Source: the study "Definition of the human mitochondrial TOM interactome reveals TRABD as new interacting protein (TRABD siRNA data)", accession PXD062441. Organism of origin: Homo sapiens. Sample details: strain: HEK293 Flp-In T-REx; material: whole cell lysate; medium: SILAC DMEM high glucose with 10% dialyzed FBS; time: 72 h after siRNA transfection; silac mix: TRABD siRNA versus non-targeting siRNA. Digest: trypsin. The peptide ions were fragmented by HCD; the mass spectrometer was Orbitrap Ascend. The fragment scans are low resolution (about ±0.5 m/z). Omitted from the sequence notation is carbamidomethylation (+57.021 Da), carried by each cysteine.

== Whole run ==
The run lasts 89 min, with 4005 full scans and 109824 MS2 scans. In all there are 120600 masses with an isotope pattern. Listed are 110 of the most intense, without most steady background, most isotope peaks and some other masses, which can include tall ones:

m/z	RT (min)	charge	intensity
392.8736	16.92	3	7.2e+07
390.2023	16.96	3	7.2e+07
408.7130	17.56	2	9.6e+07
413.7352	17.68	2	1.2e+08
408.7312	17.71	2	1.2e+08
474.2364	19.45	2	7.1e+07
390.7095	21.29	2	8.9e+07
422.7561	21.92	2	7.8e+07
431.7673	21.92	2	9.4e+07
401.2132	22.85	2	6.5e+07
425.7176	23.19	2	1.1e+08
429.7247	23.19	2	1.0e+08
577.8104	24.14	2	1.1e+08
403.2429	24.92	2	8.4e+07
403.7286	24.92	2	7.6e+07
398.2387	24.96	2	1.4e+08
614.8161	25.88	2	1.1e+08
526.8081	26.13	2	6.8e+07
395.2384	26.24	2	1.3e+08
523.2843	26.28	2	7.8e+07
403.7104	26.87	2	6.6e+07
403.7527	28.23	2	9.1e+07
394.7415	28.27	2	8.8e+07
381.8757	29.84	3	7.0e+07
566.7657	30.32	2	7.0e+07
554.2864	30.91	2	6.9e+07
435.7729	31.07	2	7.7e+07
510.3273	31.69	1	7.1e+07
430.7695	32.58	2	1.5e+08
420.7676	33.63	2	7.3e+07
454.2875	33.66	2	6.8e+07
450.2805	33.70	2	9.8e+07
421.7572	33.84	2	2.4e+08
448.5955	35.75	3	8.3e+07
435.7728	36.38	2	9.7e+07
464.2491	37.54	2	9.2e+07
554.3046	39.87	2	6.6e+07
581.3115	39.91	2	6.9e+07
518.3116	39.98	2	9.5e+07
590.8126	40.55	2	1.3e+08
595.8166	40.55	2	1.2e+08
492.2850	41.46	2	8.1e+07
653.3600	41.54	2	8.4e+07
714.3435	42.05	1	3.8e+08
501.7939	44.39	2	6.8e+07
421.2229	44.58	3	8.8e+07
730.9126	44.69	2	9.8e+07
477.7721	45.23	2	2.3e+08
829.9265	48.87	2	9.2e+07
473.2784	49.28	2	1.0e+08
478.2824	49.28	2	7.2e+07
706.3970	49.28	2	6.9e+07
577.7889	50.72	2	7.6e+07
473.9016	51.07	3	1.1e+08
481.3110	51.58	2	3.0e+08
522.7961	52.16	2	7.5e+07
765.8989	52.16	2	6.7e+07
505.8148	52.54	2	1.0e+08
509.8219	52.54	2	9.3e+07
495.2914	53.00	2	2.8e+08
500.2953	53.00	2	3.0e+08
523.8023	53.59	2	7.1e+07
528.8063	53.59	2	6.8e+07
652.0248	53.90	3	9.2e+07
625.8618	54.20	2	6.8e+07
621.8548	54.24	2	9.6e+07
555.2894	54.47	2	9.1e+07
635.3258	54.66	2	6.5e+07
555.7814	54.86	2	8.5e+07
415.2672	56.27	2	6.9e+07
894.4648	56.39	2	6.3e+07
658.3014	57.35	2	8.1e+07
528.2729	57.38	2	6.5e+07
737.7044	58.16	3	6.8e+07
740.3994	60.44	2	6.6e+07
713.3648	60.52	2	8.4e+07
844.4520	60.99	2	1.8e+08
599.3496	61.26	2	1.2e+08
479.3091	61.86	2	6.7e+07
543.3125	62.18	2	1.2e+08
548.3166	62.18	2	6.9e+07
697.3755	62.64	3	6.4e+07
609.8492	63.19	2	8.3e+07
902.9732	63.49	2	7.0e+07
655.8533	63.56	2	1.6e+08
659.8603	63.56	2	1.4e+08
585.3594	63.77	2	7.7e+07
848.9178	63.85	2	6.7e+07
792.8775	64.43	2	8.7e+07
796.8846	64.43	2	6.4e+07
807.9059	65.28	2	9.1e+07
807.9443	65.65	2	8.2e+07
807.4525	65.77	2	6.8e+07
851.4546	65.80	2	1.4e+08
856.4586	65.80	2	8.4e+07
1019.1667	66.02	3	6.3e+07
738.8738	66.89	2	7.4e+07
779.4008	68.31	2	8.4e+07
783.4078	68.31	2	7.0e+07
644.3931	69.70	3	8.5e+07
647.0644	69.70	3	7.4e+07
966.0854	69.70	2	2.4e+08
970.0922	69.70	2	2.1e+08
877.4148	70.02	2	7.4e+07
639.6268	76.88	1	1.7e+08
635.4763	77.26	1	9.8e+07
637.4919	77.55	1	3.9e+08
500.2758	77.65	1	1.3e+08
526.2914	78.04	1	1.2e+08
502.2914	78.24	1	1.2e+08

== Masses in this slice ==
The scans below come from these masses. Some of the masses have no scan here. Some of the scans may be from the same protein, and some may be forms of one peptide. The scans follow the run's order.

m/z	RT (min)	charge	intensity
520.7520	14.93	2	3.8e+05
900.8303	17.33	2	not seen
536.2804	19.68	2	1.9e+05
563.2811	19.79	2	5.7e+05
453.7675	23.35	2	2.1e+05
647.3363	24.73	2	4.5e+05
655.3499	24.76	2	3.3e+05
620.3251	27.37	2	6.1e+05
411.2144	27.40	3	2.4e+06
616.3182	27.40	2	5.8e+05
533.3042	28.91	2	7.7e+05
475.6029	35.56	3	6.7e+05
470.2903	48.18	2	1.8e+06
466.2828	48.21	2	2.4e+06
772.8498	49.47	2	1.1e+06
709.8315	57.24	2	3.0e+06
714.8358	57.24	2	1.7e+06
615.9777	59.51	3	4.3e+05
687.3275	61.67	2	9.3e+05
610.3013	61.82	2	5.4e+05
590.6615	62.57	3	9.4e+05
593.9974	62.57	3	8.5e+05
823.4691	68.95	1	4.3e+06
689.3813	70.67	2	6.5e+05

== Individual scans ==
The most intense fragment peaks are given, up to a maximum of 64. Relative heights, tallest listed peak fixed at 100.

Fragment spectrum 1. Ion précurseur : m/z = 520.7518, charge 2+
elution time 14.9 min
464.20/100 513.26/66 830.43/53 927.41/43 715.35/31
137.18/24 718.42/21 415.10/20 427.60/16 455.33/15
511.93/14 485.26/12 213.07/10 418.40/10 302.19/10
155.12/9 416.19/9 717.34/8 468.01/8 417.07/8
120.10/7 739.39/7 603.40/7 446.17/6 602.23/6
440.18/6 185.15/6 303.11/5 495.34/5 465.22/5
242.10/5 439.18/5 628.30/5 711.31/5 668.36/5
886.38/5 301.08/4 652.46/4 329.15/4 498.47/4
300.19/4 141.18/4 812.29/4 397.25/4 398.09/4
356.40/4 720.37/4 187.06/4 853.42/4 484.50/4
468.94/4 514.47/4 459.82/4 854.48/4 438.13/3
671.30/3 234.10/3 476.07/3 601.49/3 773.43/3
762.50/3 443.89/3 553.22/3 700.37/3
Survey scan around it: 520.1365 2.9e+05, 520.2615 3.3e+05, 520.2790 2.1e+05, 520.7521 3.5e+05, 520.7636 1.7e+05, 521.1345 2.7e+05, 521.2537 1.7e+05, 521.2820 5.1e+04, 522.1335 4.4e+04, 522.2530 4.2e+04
Fragment annotation: [(155.12, "y1"), (242.10, "y2"), (329.15, "y3"), (416.19, "y4"), (513.26, "y5"), (628.30, "y6"), (715.35, "y7"), (830.43, "y8"), (927.41, "y9"), (464.20, "y9^2"), (886.38, "b9"), (137.18, "y1-H2O"), (495.34, "y5-H2O"), (812.29, "y8-H2O"), (455.33, "y9-H2O^2"), (511.93, "prec-H2O^2")]
Ranked matches:
1. IPDSDPSSSK[Label:13C(6)15N(2)] | 99%
Source protein: Squalene synthase (FDFT1, P37268)

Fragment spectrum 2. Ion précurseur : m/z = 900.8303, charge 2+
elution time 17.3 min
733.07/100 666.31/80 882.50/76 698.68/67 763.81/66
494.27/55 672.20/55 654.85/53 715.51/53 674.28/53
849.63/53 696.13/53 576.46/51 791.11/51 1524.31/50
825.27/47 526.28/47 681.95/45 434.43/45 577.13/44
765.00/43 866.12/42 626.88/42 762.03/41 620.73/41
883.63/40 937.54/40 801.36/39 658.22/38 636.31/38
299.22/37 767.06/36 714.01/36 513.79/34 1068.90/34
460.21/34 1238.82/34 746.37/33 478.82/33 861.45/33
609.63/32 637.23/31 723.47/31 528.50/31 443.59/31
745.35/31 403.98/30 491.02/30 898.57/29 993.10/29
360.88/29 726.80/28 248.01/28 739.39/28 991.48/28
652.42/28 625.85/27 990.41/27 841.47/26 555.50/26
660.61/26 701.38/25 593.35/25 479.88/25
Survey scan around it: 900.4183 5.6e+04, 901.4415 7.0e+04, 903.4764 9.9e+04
Fragment annotation: [(937.54, "y8"), (526.28, "y9^2")]
Ranked matches:
1. VCQCDSNGDCTDVDR | 90%
Source protein: Cadherin-2 (CDH2, P19022)

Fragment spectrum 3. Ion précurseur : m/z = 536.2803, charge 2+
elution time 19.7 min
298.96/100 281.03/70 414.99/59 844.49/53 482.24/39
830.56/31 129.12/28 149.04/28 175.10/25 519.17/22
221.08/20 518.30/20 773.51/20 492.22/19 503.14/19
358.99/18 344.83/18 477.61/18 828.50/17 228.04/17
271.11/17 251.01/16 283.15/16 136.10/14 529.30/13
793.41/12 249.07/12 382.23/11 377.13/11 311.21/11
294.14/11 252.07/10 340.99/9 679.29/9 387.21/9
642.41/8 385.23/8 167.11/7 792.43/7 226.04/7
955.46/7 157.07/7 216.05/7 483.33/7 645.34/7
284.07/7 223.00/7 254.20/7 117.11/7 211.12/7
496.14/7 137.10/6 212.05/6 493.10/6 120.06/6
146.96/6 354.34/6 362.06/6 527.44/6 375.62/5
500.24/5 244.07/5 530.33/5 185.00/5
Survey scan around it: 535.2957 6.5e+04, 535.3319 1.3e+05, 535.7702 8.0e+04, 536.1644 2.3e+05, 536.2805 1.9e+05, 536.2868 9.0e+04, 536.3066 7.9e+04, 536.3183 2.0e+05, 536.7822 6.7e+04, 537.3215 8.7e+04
Fragment annotation: [(385.23, "y3"), (482.24, "y4"), (645.34, "y5"), (358.99, "y6^2"), (773.51, "y7"), (387.21, "y7^2"), (844.49, "y8"), (228.04, "b2"), (298.96, "b3"), (955.46, "y9-NH3"), (211.12, "b2-NH3"), (281.03, "b3-H2O"), (271.11, "a3"), (527.44, "prec-H2O^2"), (136.10, "immonium Y"), (483.33, "y4 iso1")]
Ranked matches:
1. VQAGAYPTEK[Label:13C(6)15N(2)] | 99%
Source protein: Neuroguidin (NGDN, Q8NEJ9)

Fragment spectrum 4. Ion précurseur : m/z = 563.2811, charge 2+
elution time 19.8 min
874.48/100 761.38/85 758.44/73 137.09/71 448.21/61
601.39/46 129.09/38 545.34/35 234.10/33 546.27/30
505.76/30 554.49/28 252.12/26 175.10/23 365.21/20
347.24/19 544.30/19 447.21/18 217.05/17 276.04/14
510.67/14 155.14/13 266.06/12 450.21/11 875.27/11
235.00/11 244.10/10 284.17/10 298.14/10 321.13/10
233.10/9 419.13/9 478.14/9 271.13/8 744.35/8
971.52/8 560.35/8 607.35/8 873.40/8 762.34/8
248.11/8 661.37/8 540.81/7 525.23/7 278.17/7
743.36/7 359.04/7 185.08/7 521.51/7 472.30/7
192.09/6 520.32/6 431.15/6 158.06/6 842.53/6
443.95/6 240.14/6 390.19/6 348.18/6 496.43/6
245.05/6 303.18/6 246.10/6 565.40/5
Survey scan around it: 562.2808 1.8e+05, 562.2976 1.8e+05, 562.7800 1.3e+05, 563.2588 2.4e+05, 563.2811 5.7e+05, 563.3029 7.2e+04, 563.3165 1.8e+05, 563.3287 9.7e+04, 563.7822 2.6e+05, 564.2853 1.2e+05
Fragment annotation: [(155.14, "y1"), (284.17, "y2"), (447.21, "y3"), (544.30, "y4"), (601.39, "y5"), (761.38, "y6"), (874.48, "y7"), (505.76, "y8^2"), (252.12, "b2"), (365.21, "b3"), (525.23, "b4"), (842.53, "b7"), (971.52, "b8"), (137.09, "y1-H2O"), (743.36, "y6-H2O"), (744.35, "y6-NH3"), (234.10, "b2-H2O"), (347.24, "b3-H2O"), (565.40, "b5-NH3"), (661.37, "b6-H2O"), (554.49, "prec-H2O^2"), (762.34, "y6 iso1")]
Ranked matches:
1. DK[Label:13C(6)15N(2)]LCGPYEK[Label:13C(6)15N(2)] | 99%
Source protein: Heat shock protein 105 kDa (HSPH1, Q92598)

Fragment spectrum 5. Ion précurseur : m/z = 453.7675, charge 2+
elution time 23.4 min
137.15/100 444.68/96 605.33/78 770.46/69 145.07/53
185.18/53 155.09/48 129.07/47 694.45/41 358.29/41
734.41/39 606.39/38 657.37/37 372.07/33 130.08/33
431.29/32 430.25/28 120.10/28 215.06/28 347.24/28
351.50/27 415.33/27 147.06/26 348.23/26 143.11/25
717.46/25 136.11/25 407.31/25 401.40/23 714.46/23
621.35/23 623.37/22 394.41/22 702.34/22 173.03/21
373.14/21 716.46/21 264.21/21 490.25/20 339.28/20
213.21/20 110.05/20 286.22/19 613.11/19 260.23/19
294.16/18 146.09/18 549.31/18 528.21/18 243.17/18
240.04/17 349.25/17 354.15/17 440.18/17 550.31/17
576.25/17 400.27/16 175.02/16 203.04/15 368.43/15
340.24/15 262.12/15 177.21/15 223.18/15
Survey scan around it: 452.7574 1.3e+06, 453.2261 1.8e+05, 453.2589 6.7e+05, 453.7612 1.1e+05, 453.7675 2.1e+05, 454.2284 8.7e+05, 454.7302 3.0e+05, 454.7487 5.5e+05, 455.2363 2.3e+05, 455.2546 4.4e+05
Fragment annotation: [(155.09, "y1"), (286.22, "y2"), (528.21, "y4"), (657.37, "y5"), (770.46, "y6"), (621.35, "b5"), (137.15, "y1-H2O"), (490.25, "b4-H2O"), (734.41, "b6-H2O"), (444.68, "prec-H2O^2")]
Ranked matches:
1. K[Label:13C(6)15N(2)]LEELMK[Label:13C(6)15N(2)] | 90%
2. K[Label:13C(6)15N(2)]IEELMK[Label:13C(6)15N(2)] | 5%
Source protein: Heat shock protein 105 kDa (HSPH1, Q92598) (or a close relative)

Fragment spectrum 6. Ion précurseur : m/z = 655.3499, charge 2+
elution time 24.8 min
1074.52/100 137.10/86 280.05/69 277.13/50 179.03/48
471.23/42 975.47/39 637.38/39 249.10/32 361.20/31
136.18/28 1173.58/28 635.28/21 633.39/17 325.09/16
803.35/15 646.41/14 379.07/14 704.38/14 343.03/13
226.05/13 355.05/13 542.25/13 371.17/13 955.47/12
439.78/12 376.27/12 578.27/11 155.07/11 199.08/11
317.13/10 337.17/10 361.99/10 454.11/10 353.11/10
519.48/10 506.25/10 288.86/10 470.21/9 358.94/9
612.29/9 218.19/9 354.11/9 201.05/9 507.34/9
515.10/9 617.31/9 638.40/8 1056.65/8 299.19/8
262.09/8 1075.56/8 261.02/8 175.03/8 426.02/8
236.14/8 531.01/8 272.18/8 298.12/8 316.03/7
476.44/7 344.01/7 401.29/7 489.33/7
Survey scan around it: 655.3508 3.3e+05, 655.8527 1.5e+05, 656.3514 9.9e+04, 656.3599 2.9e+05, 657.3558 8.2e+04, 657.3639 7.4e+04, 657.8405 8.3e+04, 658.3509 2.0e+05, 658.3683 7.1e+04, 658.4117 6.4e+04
Fragment annotation: [(155.07, "y1"), (226.05, "y2"), (470.21, "y4"), (633.39, "y5"), (704.38, "y6"), (803.35, "y7"), (975.47, "y9"), (1074.52, "y10"), (1173.58, "y11"), (236.14, "b2"), (507.34, "b5"), (955.47, "b9"), (137.10, "y1-H2O"), (337.17, "y3-H2O"), (218.19, "b2-H2O"), (489.33, "b5-H2O"), (646.41, "prec-H2O^2"), (136.18, "immonium Y"), (1075.56, "y10 iso1")]
Ranked matches:
1. K[Label:13C(6)15N(2)]VVGDVAYDEAK[Label:13C(6)15N(2)] | 99%
Source protein: C-1-tetrahydrofolate synthase, cytoplasmic (MTHFD1, P11586)

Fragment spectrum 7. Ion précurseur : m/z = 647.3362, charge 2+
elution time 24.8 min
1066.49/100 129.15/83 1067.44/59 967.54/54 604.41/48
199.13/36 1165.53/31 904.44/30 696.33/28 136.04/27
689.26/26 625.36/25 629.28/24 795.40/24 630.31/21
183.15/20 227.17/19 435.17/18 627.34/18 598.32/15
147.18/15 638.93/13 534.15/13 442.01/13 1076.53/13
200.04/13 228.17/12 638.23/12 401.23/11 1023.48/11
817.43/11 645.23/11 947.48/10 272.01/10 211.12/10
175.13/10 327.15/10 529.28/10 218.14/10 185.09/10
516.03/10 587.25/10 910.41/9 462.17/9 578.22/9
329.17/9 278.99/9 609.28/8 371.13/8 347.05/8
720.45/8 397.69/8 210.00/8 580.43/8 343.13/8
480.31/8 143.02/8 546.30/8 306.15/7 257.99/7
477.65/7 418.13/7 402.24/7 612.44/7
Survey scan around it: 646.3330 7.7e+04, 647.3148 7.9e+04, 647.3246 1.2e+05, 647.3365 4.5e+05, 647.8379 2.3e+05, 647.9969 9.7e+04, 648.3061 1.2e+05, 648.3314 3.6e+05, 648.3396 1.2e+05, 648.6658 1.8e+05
Fragment annotation: [(147.18, "y1"), (218.14, "y2"), (347.05, "y3"), (462.17, "y4"), (625.36, "y5"), (696.33, "y6"), (795.40, "y7"), (910.41, "y8"), (967.54, "y9"), (1066.49, "y10"), (1165.53, "y11"), (228.17, "b2"), (327.15, "b3"), (598.32, "b6"), (947.48, "b9"), (1076.53, "b10"), (129.15, "y1-H2O"), (329.17, "y3-H2O"), (211.12, "b2-NH3"), (580.43, "b6-H2O"), (638.23, "prec-H2O^2"), (136.04, "immonium Y"), (1067.44, "y10 iso1")]
Ranked matches:
1. KVVGDVAYDEAK | 99%
Source protein: C-1-tetrahydrofolate synthase, cytoplasmic (MTHFD1, P11586)

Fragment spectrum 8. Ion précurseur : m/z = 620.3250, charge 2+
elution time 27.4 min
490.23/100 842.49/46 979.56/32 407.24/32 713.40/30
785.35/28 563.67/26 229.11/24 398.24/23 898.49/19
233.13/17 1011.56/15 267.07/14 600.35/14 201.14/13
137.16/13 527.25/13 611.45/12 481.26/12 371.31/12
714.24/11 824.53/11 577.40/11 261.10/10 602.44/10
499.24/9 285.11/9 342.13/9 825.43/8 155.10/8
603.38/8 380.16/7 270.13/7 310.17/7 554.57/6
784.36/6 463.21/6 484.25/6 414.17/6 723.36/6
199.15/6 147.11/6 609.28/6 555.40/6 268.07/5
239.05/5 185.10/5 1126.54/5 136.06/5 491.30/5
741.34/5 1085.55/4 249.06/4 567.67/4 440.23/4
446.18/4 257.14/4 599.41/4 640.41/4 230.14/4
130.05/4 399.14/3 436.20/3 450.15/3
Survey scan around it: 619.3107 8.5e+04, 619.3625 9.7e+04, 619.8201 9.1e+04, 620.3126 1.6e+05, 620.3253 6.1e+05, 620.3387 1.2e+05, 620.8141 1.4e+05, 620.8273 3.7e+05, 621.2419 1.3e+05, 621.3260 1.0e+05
Fragment annotation: [(155.10, "y1"), (270.13, "y2"), (371.31, "y3"), (499.24, "y4"), (600.35, "y5"), (713.40, "y6"), (842.49, "y7"), (979.56, "y8"), (490.23, "y8^2"), (1126.54, "y9"), (261.10, "b2"), (398.24, "b3"), (527.25, "b4"), (640.41, "b5"), (741.34, "b6"), (1085.55, "b9"), (137.16, "y1-H2O"), (824.53, "y7-H2O"), (380.16, "b3-H2O"), (723.36, "b6-H2O"), (233.13, "a2"), (481.26, "y4-H2O or y8-H2O^2"), (611.45, "prec-H2O^2"), (399.14, "b3 iso1"), (714.24, "y6 iso1")]
Ranked matches:
1. IFHELTQTDK[Label:13C(6)15N(2)] | 99%
Source protein: C-1-tetrahydrofolate synthase, cytoplasmic (MTHFD1, P11586)

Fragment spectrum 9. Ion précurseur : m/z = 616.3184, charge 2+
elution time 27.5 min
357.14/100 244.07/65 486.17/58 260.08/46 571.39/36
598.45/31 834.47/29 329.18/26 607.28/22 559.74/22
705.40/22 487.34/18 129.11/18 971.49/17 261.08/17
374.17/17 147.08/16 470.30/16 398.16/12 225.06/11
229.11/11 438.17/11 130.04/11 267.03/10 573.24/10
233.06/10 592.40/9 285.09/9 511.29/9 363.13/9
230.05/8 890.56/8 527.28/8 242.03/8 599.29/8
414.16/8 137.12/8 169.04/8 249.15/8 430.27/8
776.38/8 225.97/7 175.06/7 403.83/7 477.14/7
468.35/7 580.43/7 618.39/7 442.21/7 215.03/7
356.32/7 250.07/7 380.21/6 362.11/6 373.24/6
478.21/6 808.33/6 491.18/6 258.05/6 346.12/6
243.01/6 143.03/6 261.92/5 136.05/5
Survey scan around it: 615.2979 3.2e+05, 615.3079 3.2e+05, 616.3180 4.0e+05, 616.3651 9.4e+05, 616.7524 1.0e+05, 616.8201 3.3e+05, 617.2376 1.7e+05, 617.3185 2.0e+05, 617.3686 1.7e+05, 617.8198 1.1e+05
Compared with scan 8, the neutral mass is about 8.01 Da lighter. Shared peaks include that scan's b3 and b4. Moved by the same mass: scan 8's y1 to 147.08, y3 to 363.13, y4 to 491.18, y5 to 592.40, y6 to 705.40.
Fragment annotation: [(147.08, "y1"), (363.13, "y3"), (491.18, "y4"), (592.40, "y5"), (705.40, "y6"), (834.47, "y7"), (971.49, "y8"), (486.17, "y8^2"), (559.74, "y9^2"), (398.16, "b3"), (527.28, "b4"), (129.11, "y1-H2O"), (244.07, "y2-H2O"), (346.12, "y3-NH3"), (380.21, "b3-H2O"), (233.06, "a2"), (607.28, "prec-H2O^2")]
Ranked matches:
1. IFHELTQTDK | 99%
Source protein: C-1-tetrahydrofolate synthase, cytoplasmic (MTHFD1, P11586)

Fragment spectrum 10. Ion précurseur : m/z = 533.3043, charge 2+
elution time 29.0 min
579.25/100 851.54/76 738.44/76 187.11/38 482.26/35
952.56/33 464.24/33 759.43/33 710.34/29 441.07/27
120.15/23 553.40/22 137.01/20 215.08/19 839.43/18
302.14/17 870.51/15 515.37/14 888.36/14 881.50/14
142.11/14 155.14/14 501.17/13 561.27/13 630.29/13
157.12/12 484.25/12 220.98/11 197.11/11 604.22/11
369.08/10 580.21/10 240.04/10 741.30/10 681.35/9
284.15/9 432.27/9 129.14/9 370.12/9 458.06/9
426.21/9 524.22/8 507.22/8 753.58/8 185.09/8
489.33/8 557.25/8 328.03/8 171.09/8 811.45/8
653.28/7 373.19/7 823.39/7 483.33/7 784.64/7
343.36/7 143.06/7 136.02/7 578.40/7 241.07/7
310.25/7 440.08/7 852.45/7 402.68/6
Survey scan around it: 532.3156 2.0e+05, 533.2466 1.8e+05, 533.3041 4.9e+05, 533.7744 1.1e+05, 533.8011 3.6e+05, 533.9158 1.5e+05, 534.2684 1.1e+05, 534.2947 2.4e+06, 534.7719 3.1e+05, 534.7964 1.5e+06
Fragment annotation: [(155.14, "y1"), (284.15, "y2"), (482.26, "y4"), (553.40, "y5"), (681.35, "y6"), (738.44, "y7"), (851.54, "y8"), (952.56, "y9"), (215.08, "b2"), (197.11, "b2-H2O"), (310.25, "b3-H2O"), (187.11, "a2"), (524.22, "prec-H2O^2"), (483.33, "y4 iso1"), (852.45, "y8 iso1")]
Ranked matches:
1. ITIGQAPTEK[Label:13C(6)15N(2)] | 99%
Source protein: C-1-tetrahydrofolate synthase, cytoplasmic (MTHFD1, P11586)

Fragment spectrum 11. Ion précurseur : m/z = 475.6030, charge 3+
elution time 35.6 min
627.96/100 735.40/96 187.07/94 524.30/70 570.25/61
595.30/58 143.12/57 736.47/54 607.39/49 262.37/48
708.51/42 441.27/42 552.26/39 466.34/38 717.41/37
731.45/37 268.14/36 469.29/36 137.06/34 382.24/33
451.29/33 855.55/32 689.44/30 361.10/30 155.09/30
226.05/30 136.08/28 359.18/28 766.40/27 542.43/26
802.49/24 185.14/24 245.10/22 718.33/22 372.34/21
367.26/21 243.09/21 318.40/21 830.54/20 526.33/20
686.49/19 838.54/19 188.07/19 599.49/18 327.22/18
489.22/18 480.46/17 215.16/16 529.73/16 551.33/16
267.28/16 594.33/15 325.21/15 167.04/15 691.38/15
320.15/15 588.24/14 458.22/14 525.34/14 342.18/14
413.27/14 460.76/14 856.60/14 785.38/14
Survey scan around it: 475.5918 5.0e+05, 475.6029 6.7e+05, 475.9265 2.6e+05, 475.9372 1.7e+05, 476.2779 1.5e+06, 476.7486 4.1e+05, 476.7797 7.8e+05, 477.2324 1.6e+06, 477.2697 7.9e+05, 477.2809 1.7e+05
Fragment annotation: [(155.09, "y1"), (367.26, "y3"), (466.34, "y4"), (594.33, "y5"), (708.51, "y6"), (855.55, "y7"), (382.24, "b3"), (469.29, "b4"), (570.25, "b5"), (717.41, "b6"), (359.18, "b6^2"), (480.46, "b8^2"), (529.73, "b9^2"), (691.38, "y6-NH3"), (838.54, "y7-NH3"), (451.29, "b4-H2O"), (552.26, "b5-H2O"), (268.14, "b2 or y2"), (718.33, "b6 iso1"), (856.60, "y7 iso1")]
Ranked matches:
1. R[Label:13C(6)15N(4)]TNSTFNQVVLK[Label:13C(6)15N(2)] | 99%
Source protein: Large ribosomal subunit protein eL18 (RPL18, Q07020)

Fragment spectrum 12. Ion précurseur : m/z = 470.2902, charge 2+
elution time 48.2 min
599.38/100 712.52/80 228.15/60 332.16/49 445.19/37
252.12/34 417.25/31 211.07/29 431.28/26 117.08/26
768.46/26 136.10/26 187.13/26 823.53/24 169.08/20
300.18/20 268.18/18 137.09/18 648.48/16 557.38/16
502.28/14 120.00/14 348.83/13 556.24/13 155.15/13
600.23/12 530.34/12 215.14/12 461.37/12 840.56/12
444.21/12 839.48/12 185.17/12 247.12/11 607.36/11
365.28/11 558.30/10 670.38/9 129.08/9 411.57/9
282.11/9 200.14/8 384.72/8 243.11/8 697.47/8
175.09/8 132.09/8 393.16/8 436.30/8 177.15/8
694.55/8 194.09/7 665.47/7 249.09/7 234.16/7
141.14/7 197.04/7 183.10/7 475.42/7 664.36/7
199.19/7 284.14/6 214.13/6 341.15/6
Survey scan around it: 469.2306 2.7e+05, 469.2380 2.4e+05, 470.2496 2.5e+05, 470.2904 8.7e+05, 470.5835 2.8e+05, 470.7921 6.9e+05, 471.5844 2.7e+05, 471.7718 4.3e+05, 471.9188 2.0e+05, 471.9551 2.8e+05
Fragment annotation: [(155.15, "y1"), (268.18, "y2"), (431.28, "y3"), (502.28, "y4"), (252.12, "y4^2"), (599.38, "y5"), (300.18, "y5^2"), (712.52, "y6"), (840.56, "y7"), (228.15, "b2"), (341.15, "b3"), (694.55, "y6-H2O"), (823.53, "y7-NH3"), (211.07, "b2-NH3"), (768.46, "b7-NH3"), (200.14, "a2"), (461.37, "prec-H2O^2"), (136.10, "immonium Y"), (600.23, "y5 iso1")]
Ranked matches:
1. VQLPAYLK[Label:13C(6)15N(2)] | 99%
Source protein: CDGSH iron-sulfur domain-containing protein 2 (CISD2, Q8N5K1)

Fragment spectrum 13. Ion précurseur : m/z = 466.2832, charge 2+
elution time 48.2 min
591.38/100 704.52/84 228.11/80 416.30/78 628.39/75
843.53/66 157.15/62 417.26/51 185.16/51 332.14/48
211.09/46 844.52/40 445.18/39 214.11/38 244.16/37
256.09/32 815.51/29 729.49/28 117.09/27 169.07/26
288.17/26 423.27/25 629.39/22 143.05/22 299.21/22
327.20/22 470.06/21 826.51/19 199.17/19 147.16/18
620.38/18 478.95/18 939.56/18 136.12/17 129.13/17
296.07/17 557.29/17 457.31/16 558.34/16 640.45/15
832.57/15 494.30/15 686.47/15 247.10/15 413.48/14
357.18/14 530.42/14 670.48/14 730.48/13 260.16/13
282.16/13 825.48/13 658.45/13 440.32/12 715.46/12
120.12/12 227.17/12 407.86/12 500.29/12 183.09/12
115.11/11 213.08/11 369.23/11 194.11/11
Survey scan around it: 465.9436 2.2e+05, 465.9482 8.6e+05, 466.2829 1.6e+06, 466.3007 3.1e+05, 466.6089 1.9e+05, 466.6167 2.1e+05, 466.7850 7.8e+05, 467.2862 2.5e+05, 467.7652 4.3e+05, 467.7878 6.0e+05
Against scan 12, the neutral mass is about 8.01 Da lighter. The peaks in common include that scan's b2. Moved by the same mass: scan 12's y1 to 147.16, y2 to 260.16, y3 to 423.27, y4 to 494.30, y5 to 591.38.
Fragment annotation: [(147.16, "y1"), (260.16, "y2"), (423.27, "y3"), (494.30, "y4"), (591.38, "y5"), (704.52, "y6"), (832.57, "y7"), (228.11, "b2"), (129.13, "y1-H2O"), (815.51, "y7-NH3"), (211.09, "b2-NH3"), (457.31, "prec-H2O^2"), (136.12, "immonium Y")]
Ranked matches:
1. VQLPAYLK | 99%
Source protein: CDGSH iron-sulfur domain-containing protein 2 (CISD2, Q8N5K1)

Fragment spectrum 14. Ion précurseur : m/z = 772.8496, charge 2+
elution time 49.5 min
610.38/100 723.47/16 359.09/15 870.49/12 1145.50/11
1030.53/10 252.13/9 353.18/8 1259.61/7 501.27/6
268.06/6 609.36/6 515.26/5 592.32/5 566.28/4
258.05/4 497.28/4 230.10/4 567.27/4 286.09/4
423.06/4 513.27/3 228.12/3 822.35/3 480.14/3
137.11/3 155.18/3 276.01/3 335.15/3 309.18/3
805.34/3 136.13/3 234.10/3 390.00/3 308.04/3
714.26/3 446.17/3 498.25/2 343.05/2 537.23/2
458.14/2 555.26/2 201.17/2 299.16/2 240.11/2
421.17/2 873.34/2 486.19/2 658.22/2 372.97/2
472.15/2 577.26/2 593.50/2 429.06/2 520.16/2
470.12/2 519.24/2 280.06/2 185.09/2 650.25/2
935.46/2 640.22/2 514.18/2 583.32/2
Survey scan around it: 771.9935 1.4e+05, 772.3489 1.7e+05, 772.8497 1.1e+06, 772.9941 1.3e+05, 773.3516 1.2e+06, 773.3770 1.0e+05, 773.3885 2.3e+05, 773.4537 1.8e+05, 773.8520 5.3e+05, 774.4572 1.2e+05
Fragment annotation: [(155.18, "y1"), (252.13, "y2"), (353.18, "y3"), (513.27, "y4"), (610.38, "y5"), (723.47, "y6"), (870.49, "y7"), (1030.53, "y8"), (1145.50, "y9"), (1259.61, "y10"), (286.09, "b3"), (515.26, "b5"), (822.35, "b7"), (935.46, "b8"), (137.11, "y1-H2O"), (234.10, "y2-H2O"), (335.15, "y3-H2O"), (592.32, "y5-H2O"), (268.06, "b3-H2O"), (497.28, "b5-H2O"), (658.22, "b6-NH3"), (805.34, "b7-NH3"), (514.18, "y4 iso1"), (593.50, "y5-H2O iso1")]
Ranked matches:
1. GDLNDCFIPCTPK[Label:13C(6)15N(2)] | 99%
Source protein: C-1-tetrahydrofolate synthase, cytoplasmic (MTHFD1, P11586)

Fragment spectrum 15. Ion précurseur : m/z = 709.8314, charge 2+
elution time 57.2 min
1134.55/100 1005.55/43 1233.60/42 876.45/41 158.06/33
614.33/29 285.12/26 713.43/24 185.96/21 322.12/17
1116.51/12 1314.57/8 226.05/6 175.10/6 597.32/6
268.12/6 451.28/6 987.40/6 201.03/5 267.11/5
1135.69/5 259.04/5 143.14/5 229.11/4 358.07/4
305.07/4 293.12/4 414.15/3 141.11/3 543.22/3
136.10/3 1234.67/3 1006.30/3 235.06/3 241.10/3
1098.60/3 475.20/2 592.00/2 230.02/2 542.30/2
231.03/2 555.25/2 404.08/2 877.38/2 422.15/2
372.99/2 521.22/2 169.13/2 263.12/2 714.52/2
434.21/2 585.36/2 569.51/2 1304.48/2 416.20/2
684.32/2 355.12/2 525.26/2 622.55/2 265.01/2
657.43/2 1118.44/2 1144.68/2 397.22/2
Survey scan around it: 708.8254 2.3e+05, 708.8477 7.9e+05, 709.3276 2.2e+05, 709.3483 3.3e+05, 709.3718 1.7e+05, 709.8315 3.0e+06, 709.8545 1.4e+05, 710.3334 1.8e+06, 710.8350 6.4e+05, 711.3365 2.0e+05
Fragment annotation: [(175.10, "y1"), (322.12, "y2"), (451.28, "y3"), (614.33, "y4"), (713.43, "y5"), (876.45, "y6"), (1005.55, "y7"), (1134.55, "y8"), (1233.60, "y9"), (185.96, "b2"), (285.12, "b3"), (414.15, "b4"), (543.22, "b5"), (434.21, "y3-NH3"), (597.32, "y4-NH3"), (987.40, "y7-H2O"), (1116.51, "y8-H2O"), (169.13, "b2-NH3"), (267.11, "b3-H2O"), (268.12, "b3-NH3"), (397.22, "b4-NH3"), (525.26, "b5-H2O"), (158.06, "a2"), (136.10, "immonium Y"), (714.52, "y5 iso1"), (877.38, "y6 iso1"), (1135.69, "y8 iso1"), (1234.67, "y9 iso1")]
Ranked matches:
1. NAVEEYVYEFR | 99%
Source protein: Heat shock protein 105 kDa (HSPH1, Q92598)

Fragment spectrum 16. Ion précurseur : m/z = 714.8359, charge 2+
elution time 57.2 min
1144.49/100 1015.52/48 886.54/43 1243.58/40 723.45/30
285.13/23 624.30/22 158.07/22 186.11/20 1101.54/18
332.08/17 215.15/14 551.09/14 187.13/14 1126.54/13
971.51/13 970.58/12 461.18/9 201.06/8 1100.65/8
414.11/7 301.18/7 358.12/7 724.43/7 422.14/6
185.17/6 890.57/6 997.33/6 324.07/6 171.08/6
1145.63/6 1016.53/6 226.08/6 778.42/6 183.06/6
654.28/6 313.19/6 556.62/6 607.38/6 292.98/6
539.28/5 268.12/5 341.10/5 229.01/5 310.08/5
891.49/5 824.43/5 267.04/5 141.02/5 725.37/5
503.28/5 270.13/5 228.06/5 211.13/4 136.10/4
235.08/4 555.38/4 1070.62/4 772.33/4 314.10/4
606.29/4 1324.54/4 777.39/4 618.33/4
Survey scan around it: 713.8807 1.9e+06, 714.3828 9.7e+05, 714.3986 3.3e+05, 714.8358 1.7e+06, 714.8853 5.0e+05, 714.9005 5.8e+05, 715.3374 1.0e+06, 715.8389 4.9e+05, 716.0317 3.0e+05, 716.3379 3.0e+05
Relative to scan 15, this peptide measures about 10.01 Da heavier. The peaks in common include that scan's b2, b3 and b4. Moved by the same mass: scan 15's y1 to 185.17, y2 to 332.08, y3 to 461.18, y4 to 624.30, y5 to 723.45.
Fragment annotation: [(185.17, "y1"), (332.08, "y2"), (461.18, "y3"), (624.30, "y4"), (723.45, "y5"), (886.54, "y6"), (1015.52, "y7"), (1144.49, "y8"), (1243.58, "y9"), (186.11, "b2"), (285.13, "b3"), (414.11, "b4"), (606.29, "y4-H2O"), (1126.54, "y8-H2O"), (267.04, "b3-H2O"), (268.12, "b3-NH3"), (158.07, "a2"), (777.39, "a7"), (136.10, "immonium Y"), (724.43, "y5 iso1"), (1016.53, "y7 iso1"), (1145.63, "y8 iso1")]
Ranked matches:
1. NAVEEYVYEFR[Label:13C(6)15N(4)] | 99%
Source protein: Heat shock protein 105 kDa (HSPH1, Q92598)

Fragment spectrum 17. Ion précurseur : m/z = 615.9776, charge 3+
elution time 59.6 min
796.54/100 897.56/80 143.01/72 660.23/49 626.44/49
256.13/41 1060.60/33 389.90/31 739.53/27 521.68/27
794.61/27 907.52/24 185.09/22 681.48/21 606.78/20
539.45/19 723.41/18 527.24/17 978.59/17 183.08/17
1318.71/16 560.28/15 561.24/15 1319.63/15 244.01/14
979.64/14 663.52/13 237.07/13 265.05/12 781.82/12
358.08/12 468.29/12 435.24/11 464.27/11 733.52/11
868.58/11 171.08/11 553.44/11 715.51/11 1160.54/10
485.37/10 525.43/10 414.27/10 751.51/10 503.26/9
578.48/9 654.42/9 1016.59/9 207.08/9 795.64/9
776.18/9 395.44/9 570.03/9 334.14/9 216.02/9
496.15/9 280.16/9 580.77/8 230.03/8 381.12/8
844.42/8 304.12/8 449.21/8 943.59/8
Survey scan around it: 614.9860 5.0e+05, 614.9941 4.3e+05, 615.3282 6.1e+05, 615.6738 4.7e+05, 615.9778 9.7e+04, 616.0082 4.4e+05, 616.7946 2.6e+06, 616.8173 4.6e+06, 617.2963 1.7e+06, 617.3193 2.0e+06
Fragment annotation: [(681.48, "y6"), (943.59, "y8"), (844.42, "y16^2"), (230.03, "b3"), (464.27, "b5"), (733.52, "b8")]
Ranked matches:
1. SAAPHPGDIGDFINEGLK[Label:13C(6)15N(2)] | 55%
Source protein: Cadherin-2 (CDH2, P19022), if the peptide is right

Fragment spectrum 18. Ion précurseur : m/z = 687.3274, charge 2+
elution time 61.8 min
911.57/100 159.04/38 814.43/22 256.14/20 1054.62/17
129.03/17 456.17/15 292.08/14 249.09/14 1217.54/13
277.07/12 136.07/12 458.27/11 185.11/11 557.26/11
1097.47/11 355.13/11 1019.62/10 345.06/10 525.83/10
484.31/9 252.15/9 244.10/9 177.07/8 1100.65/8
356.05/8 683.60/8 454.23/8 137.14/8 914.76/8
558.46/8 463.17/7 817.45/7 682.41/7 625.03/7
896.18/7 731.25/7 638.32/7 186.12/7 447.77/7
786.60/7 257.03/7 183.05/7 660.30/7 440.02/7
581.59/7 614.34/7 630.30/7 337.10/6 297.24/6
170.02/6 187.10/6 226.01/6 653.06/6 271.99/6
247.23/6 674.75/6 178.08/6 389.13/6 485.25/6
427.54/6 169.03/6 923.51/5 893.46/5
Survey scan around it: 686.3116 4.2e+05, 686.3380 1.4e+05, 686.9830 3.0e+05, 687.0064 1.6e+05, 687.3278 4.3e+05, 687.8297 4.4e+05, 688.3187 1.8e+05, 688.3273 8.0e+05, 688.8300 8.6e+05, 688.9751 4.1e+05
Fragment annotation: [(185.11, "y1"), (271.99, "y2"), (458.27, "y3"), (557.26, "y4"), (814.43, "y6"), (911.57, "y7"), (456.17, "y7^2"), (1097.47, "y8"), (277.07, "b2"), (463.17, "b3"), (817.45, "b6"), (893.46, "y7-H2O"), (249.09, "a2"), (660.30, "a5"), (159.04, "immonium W")]
Ranked matches:
1. EFWPQEVWSR[Label:13C(6)15N(4)] | 99%
Source protein: Squalene synthase (FDFT1, P37268)

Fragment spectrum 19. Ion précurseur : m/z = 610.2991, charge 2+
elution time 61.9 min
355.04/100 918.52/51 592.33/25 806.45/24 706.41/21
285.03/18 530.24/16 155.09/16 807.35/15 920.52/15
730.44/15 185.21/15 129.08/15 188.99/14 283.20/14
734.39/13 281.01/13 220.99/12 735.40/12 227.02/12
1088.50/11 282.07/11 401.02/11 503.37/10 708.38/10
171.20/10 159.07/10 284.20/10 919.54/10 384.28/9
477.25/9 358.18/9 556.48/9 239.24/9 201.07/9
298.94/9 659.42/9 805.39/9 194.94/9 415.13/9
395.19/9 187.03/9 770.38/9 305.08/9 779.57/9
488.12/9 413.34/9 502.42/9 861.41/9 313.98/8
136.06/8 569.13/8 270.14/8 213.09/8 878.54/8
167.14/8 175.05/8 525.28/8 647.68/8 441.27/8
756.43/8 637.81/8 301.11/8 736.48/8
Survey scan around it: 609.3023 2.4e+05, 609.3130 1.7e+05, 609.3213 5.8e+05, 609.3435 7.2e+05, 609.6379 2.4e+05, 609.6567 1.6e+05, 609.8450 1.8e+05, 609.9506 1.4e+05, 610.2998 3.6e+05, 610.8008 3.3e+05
Fragment annotation: [(155.09, "y1"), (270.14, "y2"), (530.24, "y4"), (659.42, "y5"), (730.44, "y6"), (861.41, "y7"), (918.52, "y8"), (1088.50, "y10"), (188.99, "b2"), (919.54, "y8 iso1")]
Ranked matches:
1. MGIGMAEFLDK[Label:13C(6)15N(2)] | 99%
Source protein: Squalene synthase (FDFT1, P37268)

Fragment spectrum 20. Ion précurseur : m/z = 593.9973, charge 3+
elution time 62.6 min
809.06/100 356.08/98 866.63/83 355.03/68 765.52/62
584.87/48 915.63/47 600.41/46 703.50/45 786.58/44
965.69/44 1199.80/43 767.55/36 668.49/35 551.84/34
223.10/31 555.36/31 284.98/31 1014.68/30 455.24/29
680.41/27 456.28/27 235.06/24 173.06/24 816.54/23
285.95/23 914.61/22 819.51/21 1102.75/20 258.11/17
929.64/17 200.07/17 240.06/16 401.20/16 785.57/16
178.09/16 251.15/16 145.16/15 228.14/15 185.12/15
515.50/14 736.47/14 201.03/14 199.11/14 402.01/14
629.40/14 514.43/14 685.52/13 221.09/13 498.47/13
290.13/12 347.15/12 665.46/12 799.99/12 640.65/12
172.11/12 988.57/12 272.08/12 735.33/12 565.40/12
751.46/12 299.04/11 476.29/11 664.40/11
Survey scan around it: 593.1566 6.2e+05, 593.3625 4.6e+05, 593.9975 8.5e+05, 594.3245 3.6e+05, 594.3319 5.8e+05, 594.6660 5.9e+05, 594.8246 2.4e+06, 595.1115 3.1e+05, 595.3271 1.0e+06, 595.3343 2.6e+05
Fragment annotation: [(185.12, "y1"), (456.28, "y4"), (555.36, "y5"), (668.49, "y6"), (767.55, "y7"), (866.63, "y8"), (965.69, "y9"), (1102.75, "y10"), (551.84, "y10^2"), (1199.80, "y11"), (600.41, "y11^2"), (680.41, "y12^2"), (765.52, "y14^2"), (809.06, "y15^2"), (251.15, "b2"), (914.61, "b8"), (799.99, "y15-H2O^2"), (290.13, "b3-H2O"), (498.47, "b9-H2O^2"), (223.10, "a2")]
Ranked matches:
1. YSGLCPHVVVLVATVR[Label:13C(6)15N(4)] | 99%
Source protein: C-1-tetrahydrofolate synthase, cytoplasmic (MTHFD1, P11586)

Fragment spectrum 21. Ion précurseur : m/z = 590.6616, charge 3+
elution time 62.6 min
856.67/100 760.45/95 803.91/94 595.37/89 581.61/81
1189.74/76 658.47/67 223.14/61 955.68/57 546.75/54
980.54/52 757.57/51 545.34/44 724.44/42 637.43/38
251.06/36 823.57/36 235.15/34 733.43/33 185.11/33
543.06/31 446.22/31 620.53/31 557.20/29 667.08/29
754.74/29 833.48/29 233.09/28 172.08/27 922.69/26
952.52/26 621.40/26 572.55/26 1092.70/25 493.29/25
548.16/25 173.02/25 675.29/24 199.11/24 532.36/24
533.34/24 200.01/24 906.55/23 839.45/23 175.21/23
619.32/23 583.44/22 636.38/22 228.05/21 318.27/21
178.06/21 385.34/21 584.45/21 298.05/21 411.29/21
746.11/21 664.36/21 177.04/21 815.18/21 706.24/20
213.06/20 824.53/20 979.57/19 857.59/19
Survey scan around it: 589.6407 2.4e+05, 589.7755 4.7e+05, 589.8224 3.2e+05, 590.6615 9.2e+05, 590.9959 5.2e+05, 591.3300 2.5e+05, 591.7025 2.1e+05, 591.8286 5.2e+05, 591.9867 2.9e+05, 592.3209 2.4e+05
Against scan 20, the neutral mass is about 10.01 Da lighter. Recurring here: that scan's b2. Moved by the same mass: scan 20's y1 to 175.21, y4 to 446.22, y5 to 545.34, y6 to 658.47, y7 to 757.57.
Fragment annotation: [(175.21, "y1"), (446.22, "y4"), (545.34, "y5"), (658.47, "y6"), (757.57, "y7"), (856.67, "y8"), (955.68, "y9"), (1092.70, "y10"), (546.75, "y10^2"), (1189.74, "y11"), (595.37, "y11^2"), (675.29, "y12^2"), (760.45, "y14^2"), (803.91, "y15^2"), (251.06, "b2"), (557.20, "b10^2"), (233.09, "b2-H2O"), (223.14, "a2"), (857.59, "y8 iso1")]
Ranked matches:
1. YSGLCPHVVVLVATVR | 99%
Source protein: C-1-tetrahydrofolate synthase, cytoplasmic (MTHFD1, P11586)

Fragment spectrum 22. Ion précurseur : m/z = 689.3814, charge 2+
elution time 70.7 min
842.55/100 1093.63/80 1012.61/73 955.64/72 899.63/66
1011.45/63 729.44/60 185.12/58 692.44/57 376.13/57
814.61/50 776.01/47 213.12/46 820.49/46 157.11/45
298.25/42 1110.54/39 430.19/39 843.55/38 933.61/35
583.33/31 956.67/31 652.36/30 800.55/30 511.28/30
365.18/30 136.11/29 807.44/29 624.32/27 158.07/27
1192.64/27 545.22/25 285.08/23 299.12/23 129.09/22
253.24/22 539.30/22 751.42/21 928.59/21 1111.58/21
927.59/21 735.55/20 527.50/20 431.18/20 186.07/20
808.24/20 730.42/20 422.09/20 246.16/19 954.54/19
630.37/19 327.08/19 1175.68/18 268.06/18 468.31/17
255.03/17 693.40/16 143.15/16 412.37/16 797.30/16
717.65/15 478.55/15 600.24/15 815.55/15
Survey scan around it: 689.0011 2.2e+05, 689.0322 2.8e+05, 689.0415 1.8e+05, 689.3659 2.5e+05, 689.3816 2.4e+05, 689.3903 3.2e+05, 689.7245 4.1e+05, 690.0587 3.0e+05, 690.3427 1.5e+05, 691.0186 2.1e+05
Fragment annotation: [(185.12, "y1"), (298.25, "y2"), (820.49, "y6"), (933.61, "y7"), (1093.63, "y8"), (1192.64, "y9"), (186.07, "b2"), (285.08, "b3"), (268.06, "b3-NH3"), (1175.68, "b10-H2O or y9-NH3"), (136.11, "immonium Y")]
Ranked matches:
1. NAVCIFYLVLR[Label:13C(6)15N(4)] | 99%
Source protein: Squalene synthase (FDFT1, P37268)

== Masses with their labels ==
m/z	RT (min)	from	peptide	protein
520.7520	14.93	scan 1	IPDSDPSSSK[Label:13C(6)15N(2)]	FDFT1
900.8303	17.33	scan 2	VCQCDSNGDCTDVDR	CDH2
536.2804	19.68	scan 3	VQAGAYPTEK[Label:13C(6)15N(2)]	NGDN
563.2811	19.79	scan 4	DK[Label:13C(6)15N(2)]LCGPYEK[Label:13C(6)15N(2)]	HSPH1
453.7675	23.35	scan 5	K[Label:13C(6)15N(2)]LEELMK[Label:13C(6)15N(2)]	HSPH1 (or a close relative)
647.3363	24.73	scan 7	KVVGDVAYDEAK	MTHFD1
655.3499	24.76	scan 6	K[Label:13C(6)15N(2)]VVGDVAYDEAK[Label:13C(6)15N(2)]	MTHFD1
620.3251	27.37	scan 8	IFHELTQTDK[Label:13C(6)15N(2)]	MTHFD1
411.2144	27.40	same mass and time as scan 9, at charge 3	IFHELTQTDK	MTHFD1
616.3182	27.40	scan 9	IFHELTQTDK	MTHFD1
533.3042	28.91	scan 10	ITIGQAPTEK[Label:13C(6)15N(2)]	MTHFD1
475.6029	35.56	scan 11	R[Label:13C(6)15N(4)]TNSTFNQVVLK[Label:13C(6)15N(2)]	RPL18
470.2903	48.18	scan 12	VQLPAYLK[Label:13C(6)15N(2)]	CISD2
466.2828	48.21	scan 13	VQLPAYLK	CISD2
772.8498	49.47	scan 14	GDLNDCFIPCTPK[Label:13C(6)15N(2)]	MTHFD1
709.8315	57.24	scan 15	NAVEEYVYEFR	HSPH1
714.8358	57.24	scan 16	NAVEEYVYEFR[Label:13C(6)15N(4)]	HSPH1
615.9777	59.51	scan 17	SAAPHPGDIGDFINEGLK[Label:13C(6)15N(2)] (uncertain)	CDH2, if the peptide is right
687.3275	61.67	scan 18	EFWPQEVWSR[Label:13C(6)15N(4)]	FDFT1
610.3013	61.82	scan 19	MGIGMAEFLDK[Label:13C(6)15N(2)]	FDFT1
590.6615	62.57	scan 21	YSGLCPHVVVLVATVR	MTHFD1
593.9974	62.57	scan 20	YSGLCPHVVVLVATVR[Label:13C(6)15N(4)]	MTHFD1
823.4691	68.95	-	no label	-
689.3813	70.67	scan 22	NAVCIFYLVLR[Label:13C(6)15N(4)]	FDFT1

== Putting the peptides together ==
- Scans 1, 18, 19 and 22: 4 peptides of Squalene synthase (FDFT1, P37268). These scans cover residues 67-77, 150-160, 229-238 and 349-358 of its 417 residues.
- Scans 4, 5, 15 and 16: 3 peptides of Heat shock protein 105 kDa (HSPH1, Q92598). These scans cover residues 636-655 and 691-697 of its 858 residues. 1 of the peptides could also come from a close relative.
- Scans 6, 7, 8, 9, 10, 14, 20 and 21: 5 peptides of C-1-tetrahydrofolate synthase, cytoplasmic (MTHFD1, P11586). These scans cover residues 138-150, 251-262, 464-473, 544-553 and 687-702 of its 935 residues.